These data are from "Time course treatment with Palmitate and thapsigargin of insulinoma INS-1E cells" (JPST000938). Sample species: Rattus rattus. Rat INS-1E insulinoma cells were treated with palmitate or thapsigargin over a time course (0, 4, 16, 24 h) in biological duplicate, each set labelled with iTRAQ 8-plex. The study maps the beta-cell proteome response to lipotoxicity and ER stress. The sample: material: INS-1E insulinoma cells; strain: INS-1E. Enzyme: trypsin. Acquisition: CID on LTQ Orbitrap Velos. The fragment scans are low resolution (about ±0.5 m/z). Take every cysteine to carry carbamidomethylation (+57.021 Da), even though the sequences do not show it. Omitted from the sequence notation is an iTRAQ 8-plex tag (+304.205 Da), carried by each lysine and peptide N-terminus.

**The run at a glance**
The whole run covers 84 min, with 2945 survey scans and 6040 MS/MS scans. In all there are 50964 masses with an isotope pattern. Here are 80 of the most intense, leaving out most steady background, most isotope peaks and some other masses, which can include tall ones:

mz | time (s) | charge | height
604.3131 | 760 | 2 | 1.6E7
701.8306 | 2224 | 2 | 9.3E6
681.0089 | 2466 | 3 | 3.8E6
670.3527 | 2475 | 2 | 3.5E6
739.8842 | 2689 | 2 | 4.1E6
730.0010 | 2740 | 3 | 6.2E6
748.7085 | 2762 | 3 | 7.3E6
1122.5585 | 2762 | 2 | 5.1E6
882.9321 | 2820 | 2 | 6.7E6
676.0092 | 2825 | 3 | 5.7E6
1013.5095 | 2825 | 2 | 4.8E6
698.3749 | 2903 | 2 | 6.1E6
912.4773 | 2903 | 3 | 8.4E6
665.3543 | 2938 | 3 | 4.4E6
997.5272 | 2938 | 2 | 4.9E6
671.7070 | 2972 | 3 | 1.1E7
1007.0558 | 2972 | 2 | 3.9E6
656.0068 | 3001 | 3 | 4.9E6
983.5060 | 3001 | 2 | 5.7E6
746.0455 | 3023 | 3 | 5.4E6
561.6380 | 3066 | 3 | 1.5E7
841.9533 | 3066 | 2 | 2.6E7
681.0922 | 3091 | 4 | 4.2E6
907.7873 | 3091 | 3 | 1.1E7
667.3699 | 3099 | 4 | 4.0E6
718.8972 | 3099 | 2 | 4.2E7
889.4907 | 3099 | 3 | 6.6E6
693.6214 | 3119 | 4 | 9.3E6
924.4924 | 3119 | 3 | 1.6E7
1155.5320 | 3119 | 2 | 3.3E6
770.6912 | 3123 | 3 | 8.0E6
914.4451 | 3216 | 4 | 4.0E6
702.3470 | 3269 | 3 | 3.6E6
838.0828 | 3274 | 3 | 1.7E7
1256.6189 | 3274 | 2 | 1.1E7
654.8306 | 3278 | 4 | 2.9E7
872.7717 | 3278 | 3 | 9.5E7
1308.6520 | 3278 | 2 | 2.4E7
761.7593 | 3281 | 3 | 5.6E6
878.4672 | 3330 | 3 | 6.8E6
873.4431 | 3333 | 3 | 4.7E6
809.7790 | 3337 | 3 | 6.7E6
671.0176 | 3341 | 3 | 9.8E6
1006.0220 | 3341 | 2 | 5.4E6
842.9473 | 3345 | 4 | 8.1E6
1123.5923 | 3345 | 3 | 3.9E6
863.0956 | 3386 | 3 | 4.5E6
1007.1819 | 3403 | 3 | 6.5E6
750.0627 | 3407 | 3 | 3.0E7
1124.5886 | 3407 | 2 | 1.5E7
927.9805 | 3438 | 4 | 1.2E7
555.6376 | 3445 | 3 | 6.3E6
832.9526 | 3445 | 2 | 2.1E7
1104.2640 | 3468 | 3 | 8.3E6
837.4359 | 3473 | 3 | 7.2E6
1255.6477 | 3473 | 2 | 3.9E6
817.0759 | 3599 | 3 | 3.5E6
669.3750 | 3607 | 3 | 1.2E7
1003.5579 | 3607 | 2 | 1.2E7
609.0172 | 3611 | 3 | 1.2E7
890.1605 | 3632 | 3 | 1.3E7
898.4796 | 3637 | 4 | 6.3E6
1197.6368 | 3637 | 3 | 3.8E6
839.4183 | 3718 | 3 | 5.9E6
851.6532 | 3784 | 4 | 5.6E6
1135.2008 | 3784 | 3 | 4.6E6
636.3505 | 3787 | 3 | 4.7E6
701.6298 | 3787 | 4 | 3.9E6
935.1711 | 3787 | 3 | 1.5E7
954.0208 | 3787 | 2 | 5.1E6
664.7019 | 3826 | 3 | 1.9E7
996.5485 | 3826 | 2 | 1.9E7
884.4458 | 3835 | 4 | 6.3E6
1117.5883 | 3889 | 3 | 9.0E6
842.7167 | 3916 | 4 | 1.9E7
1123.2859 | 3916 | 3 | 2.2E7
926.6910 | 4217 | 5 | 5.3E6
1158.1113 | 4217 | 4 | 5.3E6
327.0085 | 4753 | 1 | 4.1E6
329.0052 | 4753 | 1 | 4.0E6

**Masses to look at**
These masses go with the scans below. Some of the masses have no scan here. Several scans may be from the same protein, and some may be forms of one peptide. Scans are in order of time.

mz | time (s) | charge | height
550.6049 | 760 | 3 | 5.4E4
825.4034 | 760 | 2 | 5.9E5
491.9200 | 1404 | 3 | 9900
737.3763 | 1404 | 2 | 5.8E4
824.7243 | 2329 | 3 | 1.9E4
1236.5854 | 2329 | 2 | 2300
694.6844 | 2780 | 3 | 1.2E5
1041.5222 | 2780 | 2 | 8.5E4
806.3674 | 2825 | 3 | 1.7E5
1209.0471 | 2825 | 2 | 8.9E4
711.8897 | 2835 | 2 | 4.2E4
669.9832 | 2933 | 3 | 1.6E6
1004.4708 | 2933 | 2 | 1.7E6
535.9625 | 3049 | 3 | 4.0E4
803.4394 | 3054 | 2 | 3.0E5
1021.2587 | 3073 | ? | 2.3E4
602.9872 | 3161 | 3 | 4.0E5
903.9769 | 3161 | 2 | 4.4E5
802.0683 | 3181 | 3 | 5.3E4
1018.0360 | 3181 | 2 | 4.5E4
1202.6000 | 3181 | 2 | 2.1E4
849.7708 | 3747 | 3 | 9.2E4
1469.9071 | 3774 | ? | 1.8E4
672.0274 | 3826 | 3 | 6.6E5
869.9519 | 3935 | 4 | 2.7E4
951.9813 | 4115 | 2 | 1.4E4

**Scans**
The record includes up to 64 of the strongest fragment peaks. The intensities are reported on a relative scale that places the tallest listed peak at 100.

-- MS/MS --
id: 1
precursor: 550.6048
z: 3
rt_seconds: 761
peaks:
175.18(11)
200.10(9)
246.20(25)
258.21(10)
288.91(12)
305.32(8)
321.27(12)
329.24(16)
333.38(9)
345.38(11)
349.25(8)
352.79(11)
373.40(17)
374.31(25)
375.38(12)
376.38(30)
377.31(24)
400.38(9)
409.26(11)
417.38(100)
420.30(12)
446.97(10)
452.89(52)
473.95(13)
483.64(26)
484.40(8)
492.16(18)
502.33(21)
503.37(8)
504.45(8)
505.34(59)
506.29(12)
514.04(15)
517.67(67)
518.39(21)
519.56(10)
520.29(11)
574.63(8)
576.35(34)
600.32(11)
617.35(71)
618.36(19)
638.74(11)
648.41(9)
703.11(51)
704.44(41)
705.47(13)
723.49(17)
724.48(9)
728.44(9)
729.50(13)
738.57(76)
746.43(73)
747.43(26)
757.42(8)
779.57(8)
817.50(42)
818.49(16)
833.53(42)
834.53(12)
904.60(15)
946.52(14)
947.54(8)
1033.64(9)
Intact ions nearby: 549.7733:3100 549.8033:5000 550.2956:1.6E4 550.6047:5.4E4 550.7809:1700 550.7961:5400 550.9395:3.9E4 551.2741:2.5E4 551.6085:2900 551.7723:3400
Identified fragments:
y1 +R	175.18
y2 +A	246.20
y3 +Q	374.31
y4 +Q	502.33
y5 +D	617.35
y6 +E	746.43
y7 +A	817.50
y7++	409.26
y8 +E	946.52
y8++	473.95
b1 +A	376.38
b2 +E	505.34
b3 +A	576.35
b4 +Q	704.44
b5 +E	833.53
b5++	417.38
b6 +A	904.60
b6++	452.89
b7 +E	1033.64
b7++	517.67
b10++ +DQQ	703.11
b11++ +A	738.57
y5-NH3	600.32
y4 isotope	503.37
b2 isotope	506.29
y5 isotope	618.36
b4 isotope	705.47
y6 isotope	747.43
y7 isotope	818.49
b5 isotope	834.53
y8 isotope	947.54
Hits:
1) AEAQEAEDQQAR: 99%

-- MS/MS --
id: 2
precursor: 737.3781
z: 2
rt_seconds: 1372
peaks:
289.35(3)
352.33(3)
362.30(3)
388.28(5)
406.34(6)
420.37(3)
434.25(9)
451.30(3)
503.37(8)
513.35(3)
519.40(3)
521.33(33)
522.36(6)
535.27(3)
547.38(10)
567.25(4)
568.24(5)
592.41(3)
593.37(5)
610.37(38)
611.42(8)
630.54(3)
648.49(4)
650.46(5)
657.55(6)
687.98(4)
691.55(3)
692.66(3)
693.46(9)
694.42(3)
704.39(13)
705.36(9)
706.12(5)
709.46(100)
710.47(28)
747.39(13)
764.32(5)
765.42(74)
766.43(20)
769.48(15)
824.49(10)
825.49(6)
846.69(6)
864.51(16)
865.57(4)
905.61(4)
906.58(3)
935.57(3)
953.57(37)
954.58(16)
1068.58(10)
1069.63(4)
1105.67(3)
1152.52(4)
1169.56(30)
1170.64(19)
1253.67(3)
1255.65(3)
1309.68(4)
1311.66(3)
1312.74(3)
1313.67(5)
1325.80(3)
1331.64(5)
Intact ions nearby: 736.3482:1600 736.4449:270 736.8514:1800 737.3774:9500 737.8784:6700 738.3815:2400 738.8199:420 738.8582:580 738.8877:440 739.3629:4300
Identified fragments:
y5	513.35
y6 +P	610.37
y7 +V	709.46
y8 +D	824.49
y9 +E	953.57
y10 +D	1068.58
b1 +T	406.34
b2 +D	521.33
b3 +E	650.46
b4 +D	765.42
b5 +V	864.51
b8 +PSG	1105.67
y3-NH3	352.33
y6-H2O	592.41
y6-NH3	593.37
y7-H2O	691.55
y9-H2O	935.57
b2-H2O	503.37
b4-H2O	747.39
b2 isotope	522.36
y6 isotope	611.42
y7 isotope	710.47
b4 isotope	766.43
y8 isotope	825.49
b5 isotope	865.57
y9 isotope	954.58
y10 isotope	1069.63
Hits:
1) TDEDVPSGPPR: 99%

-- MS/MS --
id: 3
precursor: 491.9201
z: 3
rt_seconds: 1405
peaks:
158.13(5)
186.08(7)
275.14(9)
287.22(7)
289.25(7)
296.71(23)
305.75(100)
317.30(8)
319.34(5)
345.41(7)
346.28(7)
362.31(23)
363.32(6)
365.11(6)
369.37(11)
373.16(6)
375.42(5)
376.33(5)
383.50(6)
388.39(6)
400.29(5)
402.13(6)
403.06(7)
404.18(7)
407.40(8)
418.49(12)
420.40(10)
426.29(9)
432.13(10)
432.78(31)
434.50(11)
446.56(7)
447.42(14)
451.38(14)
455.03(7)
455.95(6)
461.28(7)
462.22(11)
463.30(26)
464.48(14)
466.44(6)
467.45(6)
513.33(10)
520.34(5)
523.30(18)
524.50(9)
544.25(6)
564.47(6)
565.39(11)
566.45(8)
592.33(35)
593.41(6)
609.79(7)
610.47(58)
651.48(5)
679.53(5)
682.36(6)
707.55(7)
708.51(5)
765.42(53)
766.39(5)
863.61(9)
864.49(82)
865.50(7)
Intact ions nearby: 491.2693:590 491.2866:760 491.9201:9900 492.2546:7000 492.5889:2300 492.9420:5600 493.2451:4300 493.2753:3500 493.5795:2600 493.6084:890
The same neutral mass as scan 2, in a different charge state. The peaks in common include that scan's b4, b5, y5 and y6.
Identified fragments:
y3 +PPR	369.37
y4 +G	426.29
y5 +S	513.33
y6 +P	610.47
y6++	305.75
b4	765.42
b5 +V	864.49
b5++	432.78
y1-NH3	158.13
y6-H2O++	296.71
b4 isotope	766.39
b5 isotope	865.50
Hits:
1) TDEDVPSGPPR: 99%

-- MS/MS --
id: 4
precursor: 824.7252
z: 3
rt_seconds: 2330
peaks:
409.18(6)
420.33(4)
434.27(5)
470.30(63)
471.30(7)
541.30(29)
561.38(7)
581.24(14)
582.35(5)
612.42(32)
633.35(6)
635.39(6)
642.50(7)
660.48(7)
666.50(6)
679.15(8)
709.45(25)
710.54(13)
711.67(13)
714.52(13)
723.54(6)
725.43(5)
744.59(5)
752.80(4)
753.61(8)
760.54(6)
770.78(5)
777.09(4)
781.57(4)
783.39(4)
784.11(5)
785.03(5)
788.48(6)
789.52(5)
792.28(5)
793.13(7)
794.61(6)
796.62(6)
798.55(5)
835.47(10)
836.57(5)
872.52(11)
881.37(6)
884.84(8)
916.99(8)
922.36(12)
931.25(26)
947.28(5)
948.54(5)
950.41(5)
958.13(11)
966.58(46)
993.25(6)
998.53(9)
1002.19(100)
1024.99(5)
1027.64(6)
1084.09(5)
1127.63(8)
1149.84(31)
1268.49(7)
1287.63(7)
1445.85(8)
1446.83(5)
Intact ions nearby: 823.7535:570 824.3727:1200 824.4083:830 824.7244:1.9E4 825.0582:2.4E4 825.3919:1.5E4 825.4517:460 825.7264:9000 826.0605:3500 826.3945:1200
Identified fragments:
y4	470.30
y5 +A	541.30
y6 +A	612.42
y7 +V	711.67
y10 +SND	1027.64
b1 +E	434.27
b5	835.47
b6 +Y	998.53
b7 +E	1127.63
b8 +C	1287.63
b10 +SA	1445.85
b10++	723.54
b13++ +SND	881.37
b14++ +V	931.25
b15++ +A	966.58
b16++ +A	1002.19
b19++ +PVV	1149.84
b10-H2O++	714.52
b13-H2O++	872.52
y4 isotope	471.30
b5 isotope	836.57
b10 isotope	1446.83
Hits:
1) EQSGEYECSASNDVAAPVVR: 99%

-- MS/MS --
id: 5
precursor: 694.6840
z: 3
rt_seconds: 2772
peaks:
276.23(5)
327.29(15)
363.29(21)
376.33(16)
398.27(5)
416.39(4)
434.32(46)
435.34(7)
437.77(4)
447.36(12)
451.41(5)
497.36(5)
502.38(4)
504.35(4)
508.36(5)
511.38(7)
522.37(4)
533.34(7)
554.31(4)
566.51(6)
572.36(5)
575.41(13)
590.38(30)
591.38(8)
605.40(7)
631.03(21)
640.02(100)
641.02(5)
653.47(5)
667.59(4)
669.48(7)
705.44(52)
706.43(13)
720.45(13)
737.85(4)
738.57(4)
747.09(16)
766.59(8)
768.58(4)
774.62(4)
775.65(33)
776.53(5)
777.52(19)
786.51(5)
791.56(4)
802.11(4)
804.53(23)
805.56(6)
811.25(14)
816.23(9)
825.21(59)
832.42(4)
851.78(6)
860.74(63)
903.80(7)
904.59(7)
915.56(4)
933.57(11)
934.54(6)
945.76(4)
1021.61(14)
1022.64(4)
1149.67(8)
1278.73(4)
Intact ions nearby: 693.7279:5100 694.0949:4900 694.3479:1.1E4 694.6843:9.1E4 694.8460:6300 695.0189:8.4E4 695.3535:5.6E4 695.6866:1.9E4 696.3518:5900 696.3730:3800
Identified fragments:
y2 +TR	276.23
y3 +S	363.29
y4 +A	434.32
y5 +V	533.34
y6 +G	590.38
y7 +D	705.44
y8 +V	804.53
y9 +E	933.57
y12++ +PFQ	653.47
b1 +A	376.33
b2 +A	447.36
b3 +G	504.35
b4 +T	605.40
b5 +D	720.45
b6 +G	777.52
b8 +PF	1021.61
b9 +Q	1149.67
b9++	575.41
b10 +E	1278.73
b10++	640.02
b12++ +VD	747.09
b13++ +G	775.65
b14++ +V	825.21
b15++ +A	860.74
y4-H2O	416.39
y6-H2O	572.36
y8-H2O	786.51
y9-H2O	915.56
y10-H2O++	522.37
b9-H2O++	566.51
b10-H2O++	631.03
b13-H2O++	766.59
b14-H2O++	816.23
y4 isotope	435.34
y6 isotope	591.38
y7 isotope	706.43
y8 isotope	805.56
y9 isotope	934.54
b8 isotope	1022.64
Hits:
1) AAGTDGPFQEVDGVASTR: 99%

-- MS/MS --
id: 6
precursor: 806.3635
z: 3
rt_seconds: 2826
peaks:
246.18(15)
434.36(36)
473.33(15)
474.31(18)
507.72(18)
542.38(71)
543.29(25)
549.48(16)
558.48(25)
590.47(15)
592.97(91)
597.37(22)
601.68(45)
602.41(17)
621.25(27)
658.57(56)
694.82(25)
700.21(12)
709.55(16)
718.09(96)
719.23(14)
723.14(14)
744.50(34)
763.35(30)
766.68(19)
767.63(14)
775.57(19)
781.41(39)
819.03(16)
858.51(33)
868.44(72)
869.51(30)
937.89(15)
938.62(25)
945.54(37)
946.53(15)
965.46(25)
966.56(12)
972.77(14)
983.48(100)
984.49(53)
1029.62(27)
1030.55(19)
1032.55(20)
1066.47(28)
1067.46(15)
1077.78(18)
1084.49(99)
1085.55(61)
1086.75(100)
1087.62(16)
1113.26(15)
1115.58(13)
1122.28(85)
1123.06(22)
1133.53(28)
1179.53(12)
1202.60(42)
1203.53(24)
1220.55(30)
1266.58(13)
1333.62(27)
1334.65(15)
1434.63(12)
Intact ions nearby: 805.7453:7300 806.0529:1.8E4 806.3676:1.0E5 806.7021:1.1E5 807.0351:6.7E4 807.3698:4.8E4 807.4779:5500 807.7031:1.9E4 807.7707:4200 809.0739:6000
Identified fragments:
y2 +AR	246.18
y4 +DL	474.31
y5 +M(+15.99)	621.25
y6 +C	781.41
y7 +S	868.44
y8 +D	983.48
y9 +T	1084.49
b1 +E	434.36
b2 +Y	597.37
b3 +F	744.50
b4 +N	858.51
b5 +S	945.54
b6 +S	1032.55
b7 +T	1133.53
b8 +S	1220.55
b9 +L	1333.62
b10 +T	1434.63
b10++	718.09
b11++ +D	775.57
b12++ +S	819.03
b14++ +CM(+15.99)	972.77
b16++ +DL	1086.75
b17++ +A	1122.28
y6-H2O	763.35
y8-H2O	965.46
y9-H2O	1066.47
y10-H2O	1179.53
y10-H2O++	590.47
y11-H2O	1266.58
b7-H2O	1115.58
b8-H2O	1202.60
b9-H2O++	658.57
b16-H2O++	1077.78
b17-H2O++	1113.26
y7 isotope	869.51
b5 isotope	946.53
y8-H2O isotope	966.56
y8 isotope	984.49
y9-H2O isotope	1067.46
y9 isotope	1085.55
b8-H2O isotope	1203.53
b9 isotope	1334.65
Hits:
1) EYFNSSTSLTDSCM(+15.99)DLAR: 99%

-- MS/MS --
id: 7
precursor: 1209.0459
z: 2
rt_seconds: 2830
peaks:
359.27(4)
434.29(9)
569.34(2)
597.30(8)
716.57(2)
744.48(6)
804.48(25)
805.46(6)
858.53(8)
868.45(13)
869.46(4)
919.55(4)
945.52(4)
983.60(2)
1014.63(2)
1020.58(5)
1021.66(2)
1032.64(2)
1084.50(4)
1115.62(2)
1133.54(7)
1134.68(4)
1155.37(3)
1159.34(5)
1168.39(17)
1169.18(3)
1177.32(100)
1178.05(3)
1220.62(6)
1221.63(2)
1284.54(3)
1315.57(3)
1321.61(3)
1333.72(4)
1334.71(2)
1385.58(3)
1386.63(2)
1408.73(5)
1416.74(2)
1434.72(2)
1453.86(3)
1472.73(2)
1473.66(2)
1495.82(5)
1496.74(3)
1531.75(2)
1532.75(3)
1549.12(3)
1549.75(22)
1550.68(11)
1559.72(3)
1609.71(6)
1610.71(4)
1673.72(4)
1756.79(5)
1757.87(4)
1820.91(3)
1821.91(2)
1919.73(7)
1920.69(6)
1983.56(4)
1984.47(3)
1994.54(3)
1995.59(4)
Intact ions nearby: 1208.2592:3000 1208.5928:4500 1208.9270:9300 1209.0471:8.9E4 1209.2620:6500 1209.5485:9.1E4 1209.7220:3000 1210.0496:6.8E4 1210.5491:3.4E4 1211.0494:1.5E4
Same neutral mass as scan 6, at another charge and at about the same time. The peaks in common include that scan's b5, b6, b7, b8, b9, b10, y7 and y9.
Identified fragments:
y3 +LAR	359.27
y7	868.45
y9 +TD	1084.50
y11 +SL	1284.54
y12 +T	1385.58
y13 +S	1472.73
y14 +S	1559.72
y15 +N	1673.72
y16 +F	1820.91
b1 +E	434.29
b2 +Y	597.30
b3 +F	744.48
b4 +N	858.53
b5 +S	945.52
b6 +S	1032.64
b7 +T	1133.54
b8 +S	1220.62
b9 +L	1333.72
b10 +T	1434.72
b11 +D	1549.75
b6-H2O	1014.63
b7-H2O	1115.62
b10-H2O	1416.74
b11-H2O	1531.75
b11-NH3	1532.75
a2	569.34
a3	716.57
y7 isotope	869.46
b7 isotope	1134.68
b8 isotope	1221.63
b9 isotope	1334.71
y12 isotope	1386.63
b11 isotope	1550.68
y16 isotope	1821.91
Hits:
1) EYFNSSTSLTDSCM(+15.99)DLAR: 99%

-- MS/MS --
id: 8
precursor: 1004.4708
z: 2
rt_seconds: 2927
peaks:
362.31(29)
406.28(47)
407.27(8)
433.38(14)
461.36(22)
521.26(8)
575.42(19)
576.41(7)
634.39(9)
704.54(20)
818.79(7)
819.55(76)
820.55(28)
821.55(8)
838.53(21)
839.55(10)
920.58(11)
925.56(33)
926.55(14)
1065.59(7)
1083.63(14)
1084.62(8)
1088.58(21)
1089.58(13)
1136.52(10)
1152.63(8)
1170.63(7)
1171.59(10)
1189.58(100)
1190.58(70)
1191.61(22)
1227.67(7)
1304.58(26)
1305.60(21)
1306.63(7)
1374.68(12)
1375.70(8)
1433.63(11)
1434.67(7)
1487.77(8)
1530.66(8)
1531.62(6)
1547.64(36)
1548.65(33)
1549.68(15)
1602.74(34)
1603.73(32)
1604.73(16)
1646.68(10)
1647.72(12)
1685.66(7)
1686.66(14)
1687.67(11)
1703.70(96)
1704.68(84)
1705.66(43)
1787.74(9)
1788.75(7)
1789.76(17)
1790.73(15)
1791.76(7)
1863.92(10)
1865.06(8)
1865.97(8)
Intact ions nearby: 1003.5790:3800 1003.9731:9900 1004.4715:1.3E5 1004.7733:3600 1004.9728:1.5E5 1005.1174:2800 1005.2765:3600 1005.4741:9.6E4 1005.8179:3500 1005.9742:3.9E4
Identified fragments:
y3 +CAR	406.28
y4 +D	521.26
y5 +L	634.39
y7 +GF	838.53
y8 +S	925.56
y9 +Y	1088.58
y10 +T	1189.58
y11 +D	1304.58
y12 +E	1433.63
y13 +N	1547.64
y14 +V	1646.68
b1 +G	362.31
b2 +V	461.36
b3 +N	575.42
b4 +E	704.54
b5 +D	819.55
b6 +T	920.58
b7 +Y	1083.63
b8 +S	1170.63
b9 +G	1227.67
b10 +F	1374.68
b11 +L	1487.77
b12 +D	1602.74
y10-H2O	1171.59
y13-NH3	1530.66
b7-H2O	1065.59
b8-H2O	1152.63
a2	433.38
y3 isotope	407.27
b3 isotope	576.41
b5 isotope	820.55
y7 isotope	839.55
y8 isotope	926.55
b7 isotope	1084.62
y9 isotope	1089.58
y10 isotope	1190.58
y11 isotope	1305.60
b10 isotope	1375.70
y12 isotope	1434.67
y13-NH3 isotope	1531.62
y13 isotope	1548.65
b12 isotope	1603.73
y14 isotope	1647.72
Hits:
1) GVNEDTYSGFLDCAR: 99%

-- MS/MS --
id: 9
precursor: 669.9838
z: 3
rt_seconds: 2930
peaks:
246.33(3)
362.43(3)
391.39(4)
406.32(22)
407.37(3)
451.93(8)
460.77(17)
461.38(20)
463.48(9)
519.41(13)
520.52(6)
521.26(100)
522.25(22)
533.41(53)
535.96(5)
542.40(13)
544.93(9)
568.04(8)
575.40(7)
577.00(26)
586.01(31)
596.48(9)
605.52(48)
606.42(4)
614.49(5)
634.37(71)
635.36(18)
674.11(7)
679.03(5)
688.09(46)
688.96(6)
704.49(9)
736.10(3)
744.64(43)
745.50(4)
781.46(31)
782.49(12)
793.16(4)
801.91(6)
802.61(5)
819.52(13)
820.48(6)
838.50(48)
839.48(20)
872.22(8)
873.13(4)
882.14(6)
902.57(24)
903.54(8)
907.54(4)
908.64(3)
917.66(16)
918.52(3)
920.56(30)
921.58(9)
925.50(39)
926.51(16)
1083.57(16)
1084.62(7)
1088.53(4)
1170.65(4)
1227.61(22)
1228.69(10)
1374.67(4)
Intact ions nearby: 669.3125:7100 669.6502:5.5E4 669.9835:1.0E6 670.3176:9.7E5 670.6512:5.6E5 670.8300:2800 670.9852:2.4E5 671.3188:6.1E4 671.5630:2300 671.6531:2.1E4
The same neutral mass as scan 8, in a different charge state and at about the same time. The peaks in common include scan 8's b9, b10, y3, y4, y5, y7, y8 and y9.
Identified fragments:
y2 +AR	246.33
y3 +C	406.32
y4 +D	521.26
y5 +L	634.37
y6 +F	781.46
y6++	391.39
y7 +G	838.50
y8 +S	925.50
y8++	463.48
y9 +Y	1088.53
y9++	544.93
b1 +G	362.43
b2 +V	461.38
b3 +N	575.40
b4 +E	704.49
b5 +D	819.52
b6 +T	920.56
b6++	460.77
b7 +Y	1083.57
b7++	542.40
b8 +S	1170.65
b8++	586.01
b9 +G	1227.61
b9++	614.49
b10 +F	1374.67
b10++	688.09
b11++ +L	744.64
b12++ +D	801.91
b13++ +C	882.14
b14++ +A	917.66
y8-H2O	907.54
y9-H2O++	535.96
b6-H2O	902.57
b7-H2O++	533.41
b8-H2O++	577.00
b9-H2O++	605.52
b10-H2O++	679.03
b12-H2O++	793.16
y3 isotope	407.37
y4 isotope	522.25
y5 isotope	635.36
y6 isotope	782.49
y7 isotope	839.48
y8-H2O isotope	908.64
b6 isotope	921.58
y8 isotope	926.51
b7 isotope	1084.62
b9 isotope	1228.69
Hits:
1) GVNEDTYSGFLDCAR: 99%

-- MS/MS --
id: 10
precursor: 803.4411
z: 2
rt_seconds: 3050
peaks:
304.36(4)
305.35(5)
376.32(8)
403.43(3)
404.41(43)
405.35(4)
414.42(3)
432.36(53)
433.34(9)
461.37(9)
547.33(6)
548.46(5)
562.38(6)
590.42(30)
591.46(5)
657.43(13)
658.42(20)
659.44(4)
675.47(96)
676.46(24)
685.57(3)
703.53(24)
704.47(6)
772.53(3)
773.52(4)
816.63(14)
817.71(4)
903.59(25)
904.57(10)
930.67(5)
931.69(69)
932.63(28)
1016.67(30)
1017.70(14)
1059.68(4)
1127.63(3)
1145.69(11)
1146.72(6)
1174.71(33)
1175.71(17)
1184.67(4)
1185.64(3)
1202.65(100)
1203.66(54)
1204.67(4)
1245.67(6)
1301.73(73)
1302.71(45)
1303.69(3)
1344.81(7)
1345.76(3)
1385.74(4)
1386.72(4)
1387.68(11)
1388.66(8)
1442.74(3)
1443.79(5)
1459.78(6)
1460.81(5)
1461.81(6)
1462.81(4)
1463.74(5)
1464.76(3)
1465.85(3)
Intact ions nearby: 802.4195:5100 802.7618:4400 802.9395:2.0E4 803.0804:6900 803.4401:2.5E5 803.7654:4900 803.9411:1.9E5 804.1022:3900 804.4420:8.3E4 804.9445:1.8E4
Identified fragments:
y4	432.36
y5 +D	547.33
y6 +Q	675.47
y8 +LD	903.59
y9 +L	1016.67
y10 +E	1145.69
y11 +G	1202.65
b1 +V	404.41
b2 +G	461.37
b3 +E	590.42
b4 +L	703.53
b5 +L	816.63
b6 +D	931.69
b7 +Q	1059.68
b8 +D	1174.71
b9 +A	1245.67
b10 +V	1344.81
y4-H2O	414.42
y6-H2O	657.43
y6-NH3	658.42
y7-H2O	772.53
y7-NH3	773.52
y10-H2O	1127.63
y11-H2O	1184.67
b4-H2O	685.57
a1	376.32
a3	562.38
b1 isotope	405.35
b3 isotope	591.46
y6-NH3 isotope	659.44
y6 isotope	676.46
b4 isotope	704.47
b5 isotope	817.71
y8 isotope	904.57
b6 isotope	932.63
y9 isotope	1017.70
b8 isotope	1175.71
y11 isotope	1203.66
b10 isotope	1345.76
Hits:
1) VGELLDQDAVSR: 99%

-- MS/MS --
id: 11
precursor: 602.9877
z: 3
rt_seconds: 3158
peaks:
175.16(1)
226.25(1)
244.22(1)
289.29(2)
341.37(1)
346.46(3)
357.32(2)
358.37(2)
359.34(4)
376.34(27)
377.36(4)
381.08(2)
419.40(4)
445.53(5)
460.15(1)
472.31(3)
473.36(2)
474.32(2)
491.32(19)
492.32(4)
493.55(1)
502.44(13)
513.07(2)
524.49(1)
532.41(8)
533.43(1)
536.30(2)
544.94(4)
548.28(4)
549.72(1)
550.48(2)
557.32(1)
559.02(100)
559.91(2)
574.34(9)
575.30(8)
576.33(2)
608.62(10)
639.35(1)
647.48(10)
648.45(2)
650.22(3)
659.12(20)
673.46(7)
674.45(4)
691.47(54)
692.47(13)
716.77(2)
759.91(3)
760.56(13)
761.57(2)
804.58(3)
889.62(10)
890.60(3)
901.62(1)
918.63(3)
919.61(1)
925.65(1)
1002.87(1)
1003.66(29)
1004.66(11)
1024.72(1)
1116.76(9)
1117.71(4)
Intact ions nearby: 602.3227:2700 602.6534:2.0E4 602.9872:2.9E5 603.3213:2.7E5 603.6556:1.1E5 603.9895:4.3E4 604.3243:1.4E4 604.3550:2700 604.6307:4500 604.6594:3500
Identified fragments:
y2 +NR	289.29
y3 +S	376.34
y4 +D	491.32
y6 +VT	691.47
y6++	346.46
y7 +L	804.58
y8 +N	918.63
b1 +N	419.40
b2 +L	532.41
b3 +D	647.48
b4 +L	760.56
b5 +E	889.62
b6 +N	1003.66
b6++	502.44
b7 +L	1116.76
b7++	559.02
b8++ +V	608.62
b9++ +T	659.12
y3-H2O	358.37
y3-NH3	359.34
y5-H2O	574.34
y6-H2O	673.46
y3 isotope	377.36
y4 isotope	492.32
b2 isotope	533.43
b3 isotope	648.45
y6 isotope	692.47
b4 isotope	761.57
b5 isotope	890.60
y8 isotope	919.61
b6 isotope	1004.66
b7 isotope	1117.71
Hits:
1) NLDLENLVTDSNR: 99%

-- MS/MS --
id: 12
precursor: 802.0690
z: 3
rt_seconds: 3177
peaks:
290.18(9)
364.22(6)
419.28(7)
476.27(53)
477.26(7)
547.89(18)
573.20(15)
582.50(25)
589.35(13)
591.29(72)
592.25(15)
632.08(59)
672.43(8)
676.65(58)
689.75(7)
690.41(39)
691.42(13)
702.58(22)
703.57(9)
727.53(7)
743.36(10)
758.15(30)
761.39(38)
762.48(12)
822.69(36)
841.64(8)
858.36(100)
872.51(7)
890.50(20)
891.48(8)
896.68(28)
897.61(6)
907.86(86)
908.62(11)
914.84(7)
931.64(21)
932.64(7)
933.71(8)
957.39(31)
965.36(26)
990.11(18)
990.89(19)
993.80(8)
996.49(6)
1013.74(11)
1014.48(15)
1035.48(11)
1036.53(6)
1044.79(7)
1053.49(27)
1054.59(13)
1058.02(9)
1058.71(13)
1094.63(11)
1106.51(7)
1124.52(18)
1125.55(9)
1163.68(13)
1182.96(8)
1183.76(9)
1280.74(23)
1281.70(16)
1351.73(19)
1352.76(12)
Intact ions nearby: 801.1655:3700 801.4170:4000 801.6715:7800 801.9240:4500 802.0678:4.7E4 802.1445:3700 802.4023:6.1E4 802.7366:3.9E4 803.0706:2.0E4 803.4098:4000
Identified fragments:
y2 +DR	290.18
y4 +GE	476.27
y5 +D	591.29
y6 +V	690.41
y7 +A	761.39
y8 +E	890.50
y9 +Y	1053.49
y10 +A	1124.52
b3 +NGI	589.35
b4 +I	702.58
b6 +TQ	931.64
b7 +Y	1094.63
b7++	547.89
b9 +SV	1280.74
b10 +A	1351.73
b10++	676.65
b11++ +Y	758.15
b12++ +E	822.69
b13++ +A	858.36
b14++ +V	907.86
b17++ +DGE	1058.02
y5-H2O	573.20
y6-H2O	672.43
y7-H2O	743.36
y8-H2O	872.51
y9-H2O	1035.48
b8-H2O	1163.68
b9-H2O++	632.08
y17++ or b15++	965.36
b16++ or y18++	993.80
y4 isotope	477.26
y5 isotope	592.25
y6 isotope	691.42
b4 isotope	703.57
y7 isotope	762.48
y8 isotope	891.48
b6 isotope	932.64
y9-H2O isotope	1036.53
y9 isotope	1054.59
y10 isotope	1125.55
b9 isotope	1281.70
b10 isotope	1352.76
Hits:
1) NGIITQYSVAYEAVDGEDR: 99%

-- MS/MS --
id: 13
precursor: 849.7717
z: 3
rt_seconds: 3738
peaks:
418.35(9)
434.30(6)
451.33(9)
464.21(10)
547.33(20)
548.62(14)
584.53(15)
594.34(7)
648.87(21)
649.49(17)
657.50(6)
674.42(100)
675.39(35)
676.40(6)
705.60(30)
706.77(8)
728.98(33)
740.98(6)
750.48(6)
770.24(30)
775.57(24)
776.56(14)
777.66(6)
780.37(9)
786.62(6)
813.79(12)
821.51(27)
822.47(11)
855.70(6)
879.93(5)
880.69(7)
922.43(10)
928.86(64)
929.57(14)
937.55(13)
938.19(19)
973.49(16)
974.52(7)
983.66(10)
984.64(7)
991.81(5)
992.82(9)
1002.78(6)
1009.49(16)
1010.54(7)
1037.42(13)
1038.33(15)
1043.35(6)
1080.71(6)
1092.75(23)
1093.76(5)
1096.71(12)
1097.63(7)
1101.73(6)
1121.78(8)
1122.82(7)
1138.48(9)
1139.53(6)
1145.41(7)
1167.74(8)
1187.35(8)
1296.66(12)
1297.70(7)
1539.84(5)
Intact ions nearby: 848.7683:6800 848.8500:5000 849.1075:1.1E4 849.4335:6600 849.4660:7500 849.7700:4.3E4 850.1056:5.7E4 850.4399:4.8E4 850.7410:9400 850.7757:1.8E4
Identified fragments:
y3 +CER	464.21
y5 +PL	674.42
y6 +M(+15.99)	821.51
y7 +T	922.43
y8 +S	1009.49
y9 +E	1138.48
b1 +E	434.30
b2 +L	547.33
b6	983.66
b7 +L	1096.71
b8 +A	1167.74
b8++	584.53
b9 +E	1296.66
b9++	648.87
b10++ +I	705.60
b11++ +E	770.24
b12++ +S	813.79
b14++ +TM(+15.99)	937.55
b18++	1187.35
b14-H2O++	928.86
y5 isotope	675.39
y6 isotope	822.47
b6 isotope	984.64
y8 isotope	1010.54
b7 isotope	1097.63
y9 isotope	1139.53
b9 isotope	1297.70
Hits:
1) ELPPELLAEIESTM(+15.99)PLCER: 99%

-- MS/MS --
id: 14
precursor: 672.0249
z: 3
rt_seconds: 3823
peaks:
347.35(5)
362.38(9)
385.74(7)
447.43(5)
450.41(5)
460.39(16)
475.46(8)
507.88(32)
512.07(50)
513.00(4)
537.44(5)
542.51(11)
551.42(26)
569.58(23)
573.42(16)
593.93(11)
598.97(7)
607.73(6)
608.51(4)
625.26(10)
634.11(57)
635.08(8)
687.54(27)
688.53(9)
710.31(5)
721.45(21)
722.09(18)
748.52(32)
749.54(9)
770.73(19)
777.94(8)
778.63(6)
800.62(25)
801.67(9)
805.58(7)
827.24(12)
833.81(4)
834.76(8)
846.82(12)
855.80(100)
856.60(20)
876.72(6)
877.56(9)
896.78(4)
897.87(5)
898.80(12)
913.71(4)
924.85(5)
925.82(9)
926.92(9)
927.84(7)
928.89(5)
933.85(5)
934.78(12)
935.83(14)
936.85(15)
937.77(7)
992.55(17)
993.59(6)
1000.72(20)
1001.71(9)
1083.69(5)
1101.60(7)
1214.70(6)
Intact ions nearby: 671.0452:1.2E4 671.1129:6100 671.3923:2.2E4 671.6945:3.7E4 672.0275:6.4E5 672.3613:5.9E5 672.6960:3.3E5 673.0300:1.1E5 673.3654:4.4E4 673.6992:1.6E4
Identified fragments:
y3 +TAR	347.35
y4 +L	460.39
y5 +L	573.42
y6 +N	687.54
y7 +L	800.62
y8 +I	913.71
y9 +S	1000.72
y10++ +D(+21.98)	569.58
y11++ +E	634.11
y14++ +GTD	770.73
y15++ +L	827.24
b1 +G	362.38
b2 +L	475.46
b5 +GTD	748.52
b6 +E	877.56
b7++ +D(+21.98)	507.88
b8 +S	1101.60
b8++	551.42
b9 +I	1214.70
b11++ +LN	721.45
b12++ +L	777.94
b13++ +L	834.76
b8-H2O++	542.51
b9-H2O++	598.97
a2	447.43
y6 isotope	688.53
b5 isotope	749.54
y7 isotope	801.67
y9 isotope	1001.71
Hits:
1) GLGTDEDSILNLLTAR with a sodium ion in place of a proton (+21.982 Da) (unlocalised): 90%

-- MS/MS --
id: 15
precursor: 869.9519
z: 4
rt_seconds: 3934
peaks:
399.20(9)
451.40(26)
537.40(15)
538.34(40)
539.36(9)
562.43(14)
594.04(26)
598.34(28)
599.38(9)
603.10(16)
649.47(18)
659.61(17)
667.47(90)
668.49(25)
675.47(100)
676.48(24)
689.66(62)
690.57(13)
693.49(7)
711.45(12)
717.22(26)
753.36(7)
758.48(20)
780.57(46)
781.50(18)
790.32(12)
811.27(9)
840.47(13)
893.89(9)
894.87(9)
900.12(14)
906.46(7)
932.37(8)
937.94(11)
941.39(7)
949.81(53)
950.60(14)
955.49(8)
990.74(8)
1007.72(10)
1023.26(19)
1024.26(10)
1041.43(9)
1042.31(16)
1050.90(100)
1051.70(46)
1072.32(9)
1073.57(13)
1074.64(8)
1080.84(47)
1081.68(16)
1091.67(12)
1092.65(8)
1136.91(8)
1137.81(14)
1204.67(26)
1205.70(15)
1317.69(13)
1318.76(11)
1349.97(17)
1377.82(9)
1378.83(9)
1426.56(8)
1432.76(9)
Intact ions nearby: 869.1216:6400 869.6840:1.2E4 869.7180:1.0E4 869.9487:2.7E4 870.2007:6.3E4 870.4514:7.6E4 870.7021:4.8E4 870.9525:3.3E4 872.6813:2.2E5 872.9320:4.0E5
Identified fragments: -
Hits: unidentified

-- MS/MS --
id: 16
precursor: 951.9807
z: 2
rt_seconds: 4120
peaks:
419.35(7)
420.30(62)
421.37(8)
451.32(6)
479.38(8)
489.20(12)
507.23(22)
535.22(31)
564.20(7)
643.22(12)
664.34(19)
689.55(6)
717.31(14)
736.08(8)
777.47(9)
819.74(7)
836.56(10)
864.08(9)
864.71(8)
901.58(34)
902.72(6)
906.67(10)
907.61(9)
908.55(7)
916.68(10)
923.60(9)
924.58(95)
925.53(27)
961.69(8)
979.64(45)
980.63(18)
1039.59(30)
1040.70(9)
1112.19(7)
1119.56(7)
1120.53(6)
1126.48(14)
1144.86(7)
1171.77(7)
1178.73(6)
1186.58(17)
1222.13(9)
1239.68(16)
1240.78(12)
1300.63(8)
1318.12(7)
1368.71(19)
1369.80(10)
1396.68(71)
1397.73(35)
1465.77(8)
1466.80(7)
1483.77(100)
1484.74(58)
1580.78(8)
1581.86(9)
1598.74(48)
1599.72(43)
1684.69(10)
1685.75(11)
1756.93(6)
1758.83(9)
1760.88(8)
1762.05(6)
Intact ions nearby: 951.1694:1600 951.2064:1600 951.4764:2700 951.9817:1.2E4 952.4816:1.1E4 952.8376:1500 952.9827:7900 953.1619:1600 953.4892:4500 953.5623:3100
Identified fragments:
y4	535.22
y5 +E	664.34
y6 +I	777.47
y7 +F	924.58
y8 +D	1039.59
y9 +F	1186.58
y11 +PL	1396.68
y12 +S	1483.77
b1 +D	420.30
b2 +S	507.23
b4 +PL	717.31
b6 +FD	979.64
b7 +F	1126.48
b8 +I	1239.68
b9 +E	1368.71
y12-H2O	1465.77
b2-H2O	489.20
a2	479.38
a4	689.55
a5	836.56
b1 isotope	421.37
y7 isotope	925.53
b6 isotope	980.63
y8 isotope	1040.70
b8 isotope	1240.78
b9 isotope	1369.80
y11 isotope	1397.73
y12 isotope	1484.74
Hits:
1) DSPLFDFIESCLR: 99%

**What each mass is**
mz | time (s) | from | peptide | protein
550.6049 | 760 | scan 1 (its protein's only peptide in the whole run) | AEAQEAEDQQAR | Pcsk1n (rests on one peptide)
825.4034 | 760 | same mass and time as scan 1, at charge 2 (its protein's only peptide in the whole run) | AEAQEAEDQQAR | Pcsk1n (rests on one peptide)
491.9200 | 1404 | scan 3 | TDEDVPSGPPR | Ptprf
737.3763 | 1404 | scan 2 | TDEDVPSGPPR | Ptprf
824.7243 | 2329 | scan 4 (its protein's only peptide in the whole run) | EQSGEYECSASNDVAAPVVR | Ntm (rests on one peptide)
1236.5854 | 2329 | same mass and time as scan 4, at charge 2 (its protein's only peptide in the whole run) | EQSGEYECSASNDVAAPVVR | Ntm (rests on one peptide)
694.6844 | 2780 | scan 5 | AAGTDGPFQEVDGVASTR | Ptprf
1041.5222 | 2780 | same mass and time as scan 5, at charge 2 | AAGTDGPFQEVDGVASTR | Ptprf
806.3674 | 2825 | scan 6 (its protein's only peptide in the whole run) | EYFNSSTSLTDSCM(+15.99)DLAR | Nbas (rests on one peptide)
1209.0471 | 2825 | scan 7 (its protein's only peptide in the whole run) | EYFNSSTSLTDSCM(+15.99)DLAR | Nbas (rests on one peptide)
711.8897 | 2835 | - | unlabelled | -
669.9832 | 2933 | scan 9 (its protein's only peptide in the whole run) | GVNEDTYSGFLDCAR | Slc25a22 (rests on one peptide)
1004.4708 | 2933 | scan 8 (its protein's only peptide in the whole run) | GVNEDTYSGFLDCAR | Slc25a22 (rests on one peptide)
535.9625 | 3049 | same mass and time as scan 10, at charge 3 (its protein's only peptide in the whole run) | VGELLDQDAVSR | Adprs (rests on one peptide)
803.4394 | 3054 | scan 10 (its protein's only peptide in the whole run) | VGELLDQDAVSR | Adprs (rests on one peptide)
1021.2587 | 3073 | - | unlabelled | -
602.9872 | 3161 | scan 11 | NLDLENLVTDSNR | Copg1
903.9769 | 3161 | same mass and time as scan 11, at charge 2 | NLDLENLVTDSNR | Copg1
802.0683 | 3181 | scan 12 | NGIITQYSVAYEAVDGEDR | Ptprf
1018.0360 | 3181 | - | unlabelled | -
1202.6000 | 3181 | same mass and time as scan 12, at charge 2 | NGIITQYSVAYEAVDGEDR | Ptprf
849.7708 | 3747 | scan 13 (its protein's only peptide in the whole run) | ELPPELLAEIESTM(+15.99)PLCER | Nipbl (rests on one peptide)
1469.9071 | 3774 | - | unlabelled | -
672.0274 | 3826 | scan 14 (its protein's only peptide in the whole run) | GLGTDEDSILNLLTAR and a sodium ion in place of a proton (+21.982 Da), position not fixed by the fragments | Anxa5 (rests on one peptide)
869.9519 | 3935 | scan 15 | unlabelled | -
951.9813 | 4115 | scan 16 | DSPLFDFIESCLR | Copg1

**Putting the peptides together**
- Scans 2, 3, 5 and 12: 3 peptides of Receptor-type tyrosine-protein phosphatase F (Ptprf, Q64604, Rattus norvegicus). These scans cover residues 356-373, 636-654 and 703-713 of its 1898 residues.
- Scans 11 and 16: 2 peptides of Coatomer subunit gamma-1 (Copg1, Q4AEF8, Rattus norvegicus). These scans cover residues 248-260 and 326-338 of its 874 residues.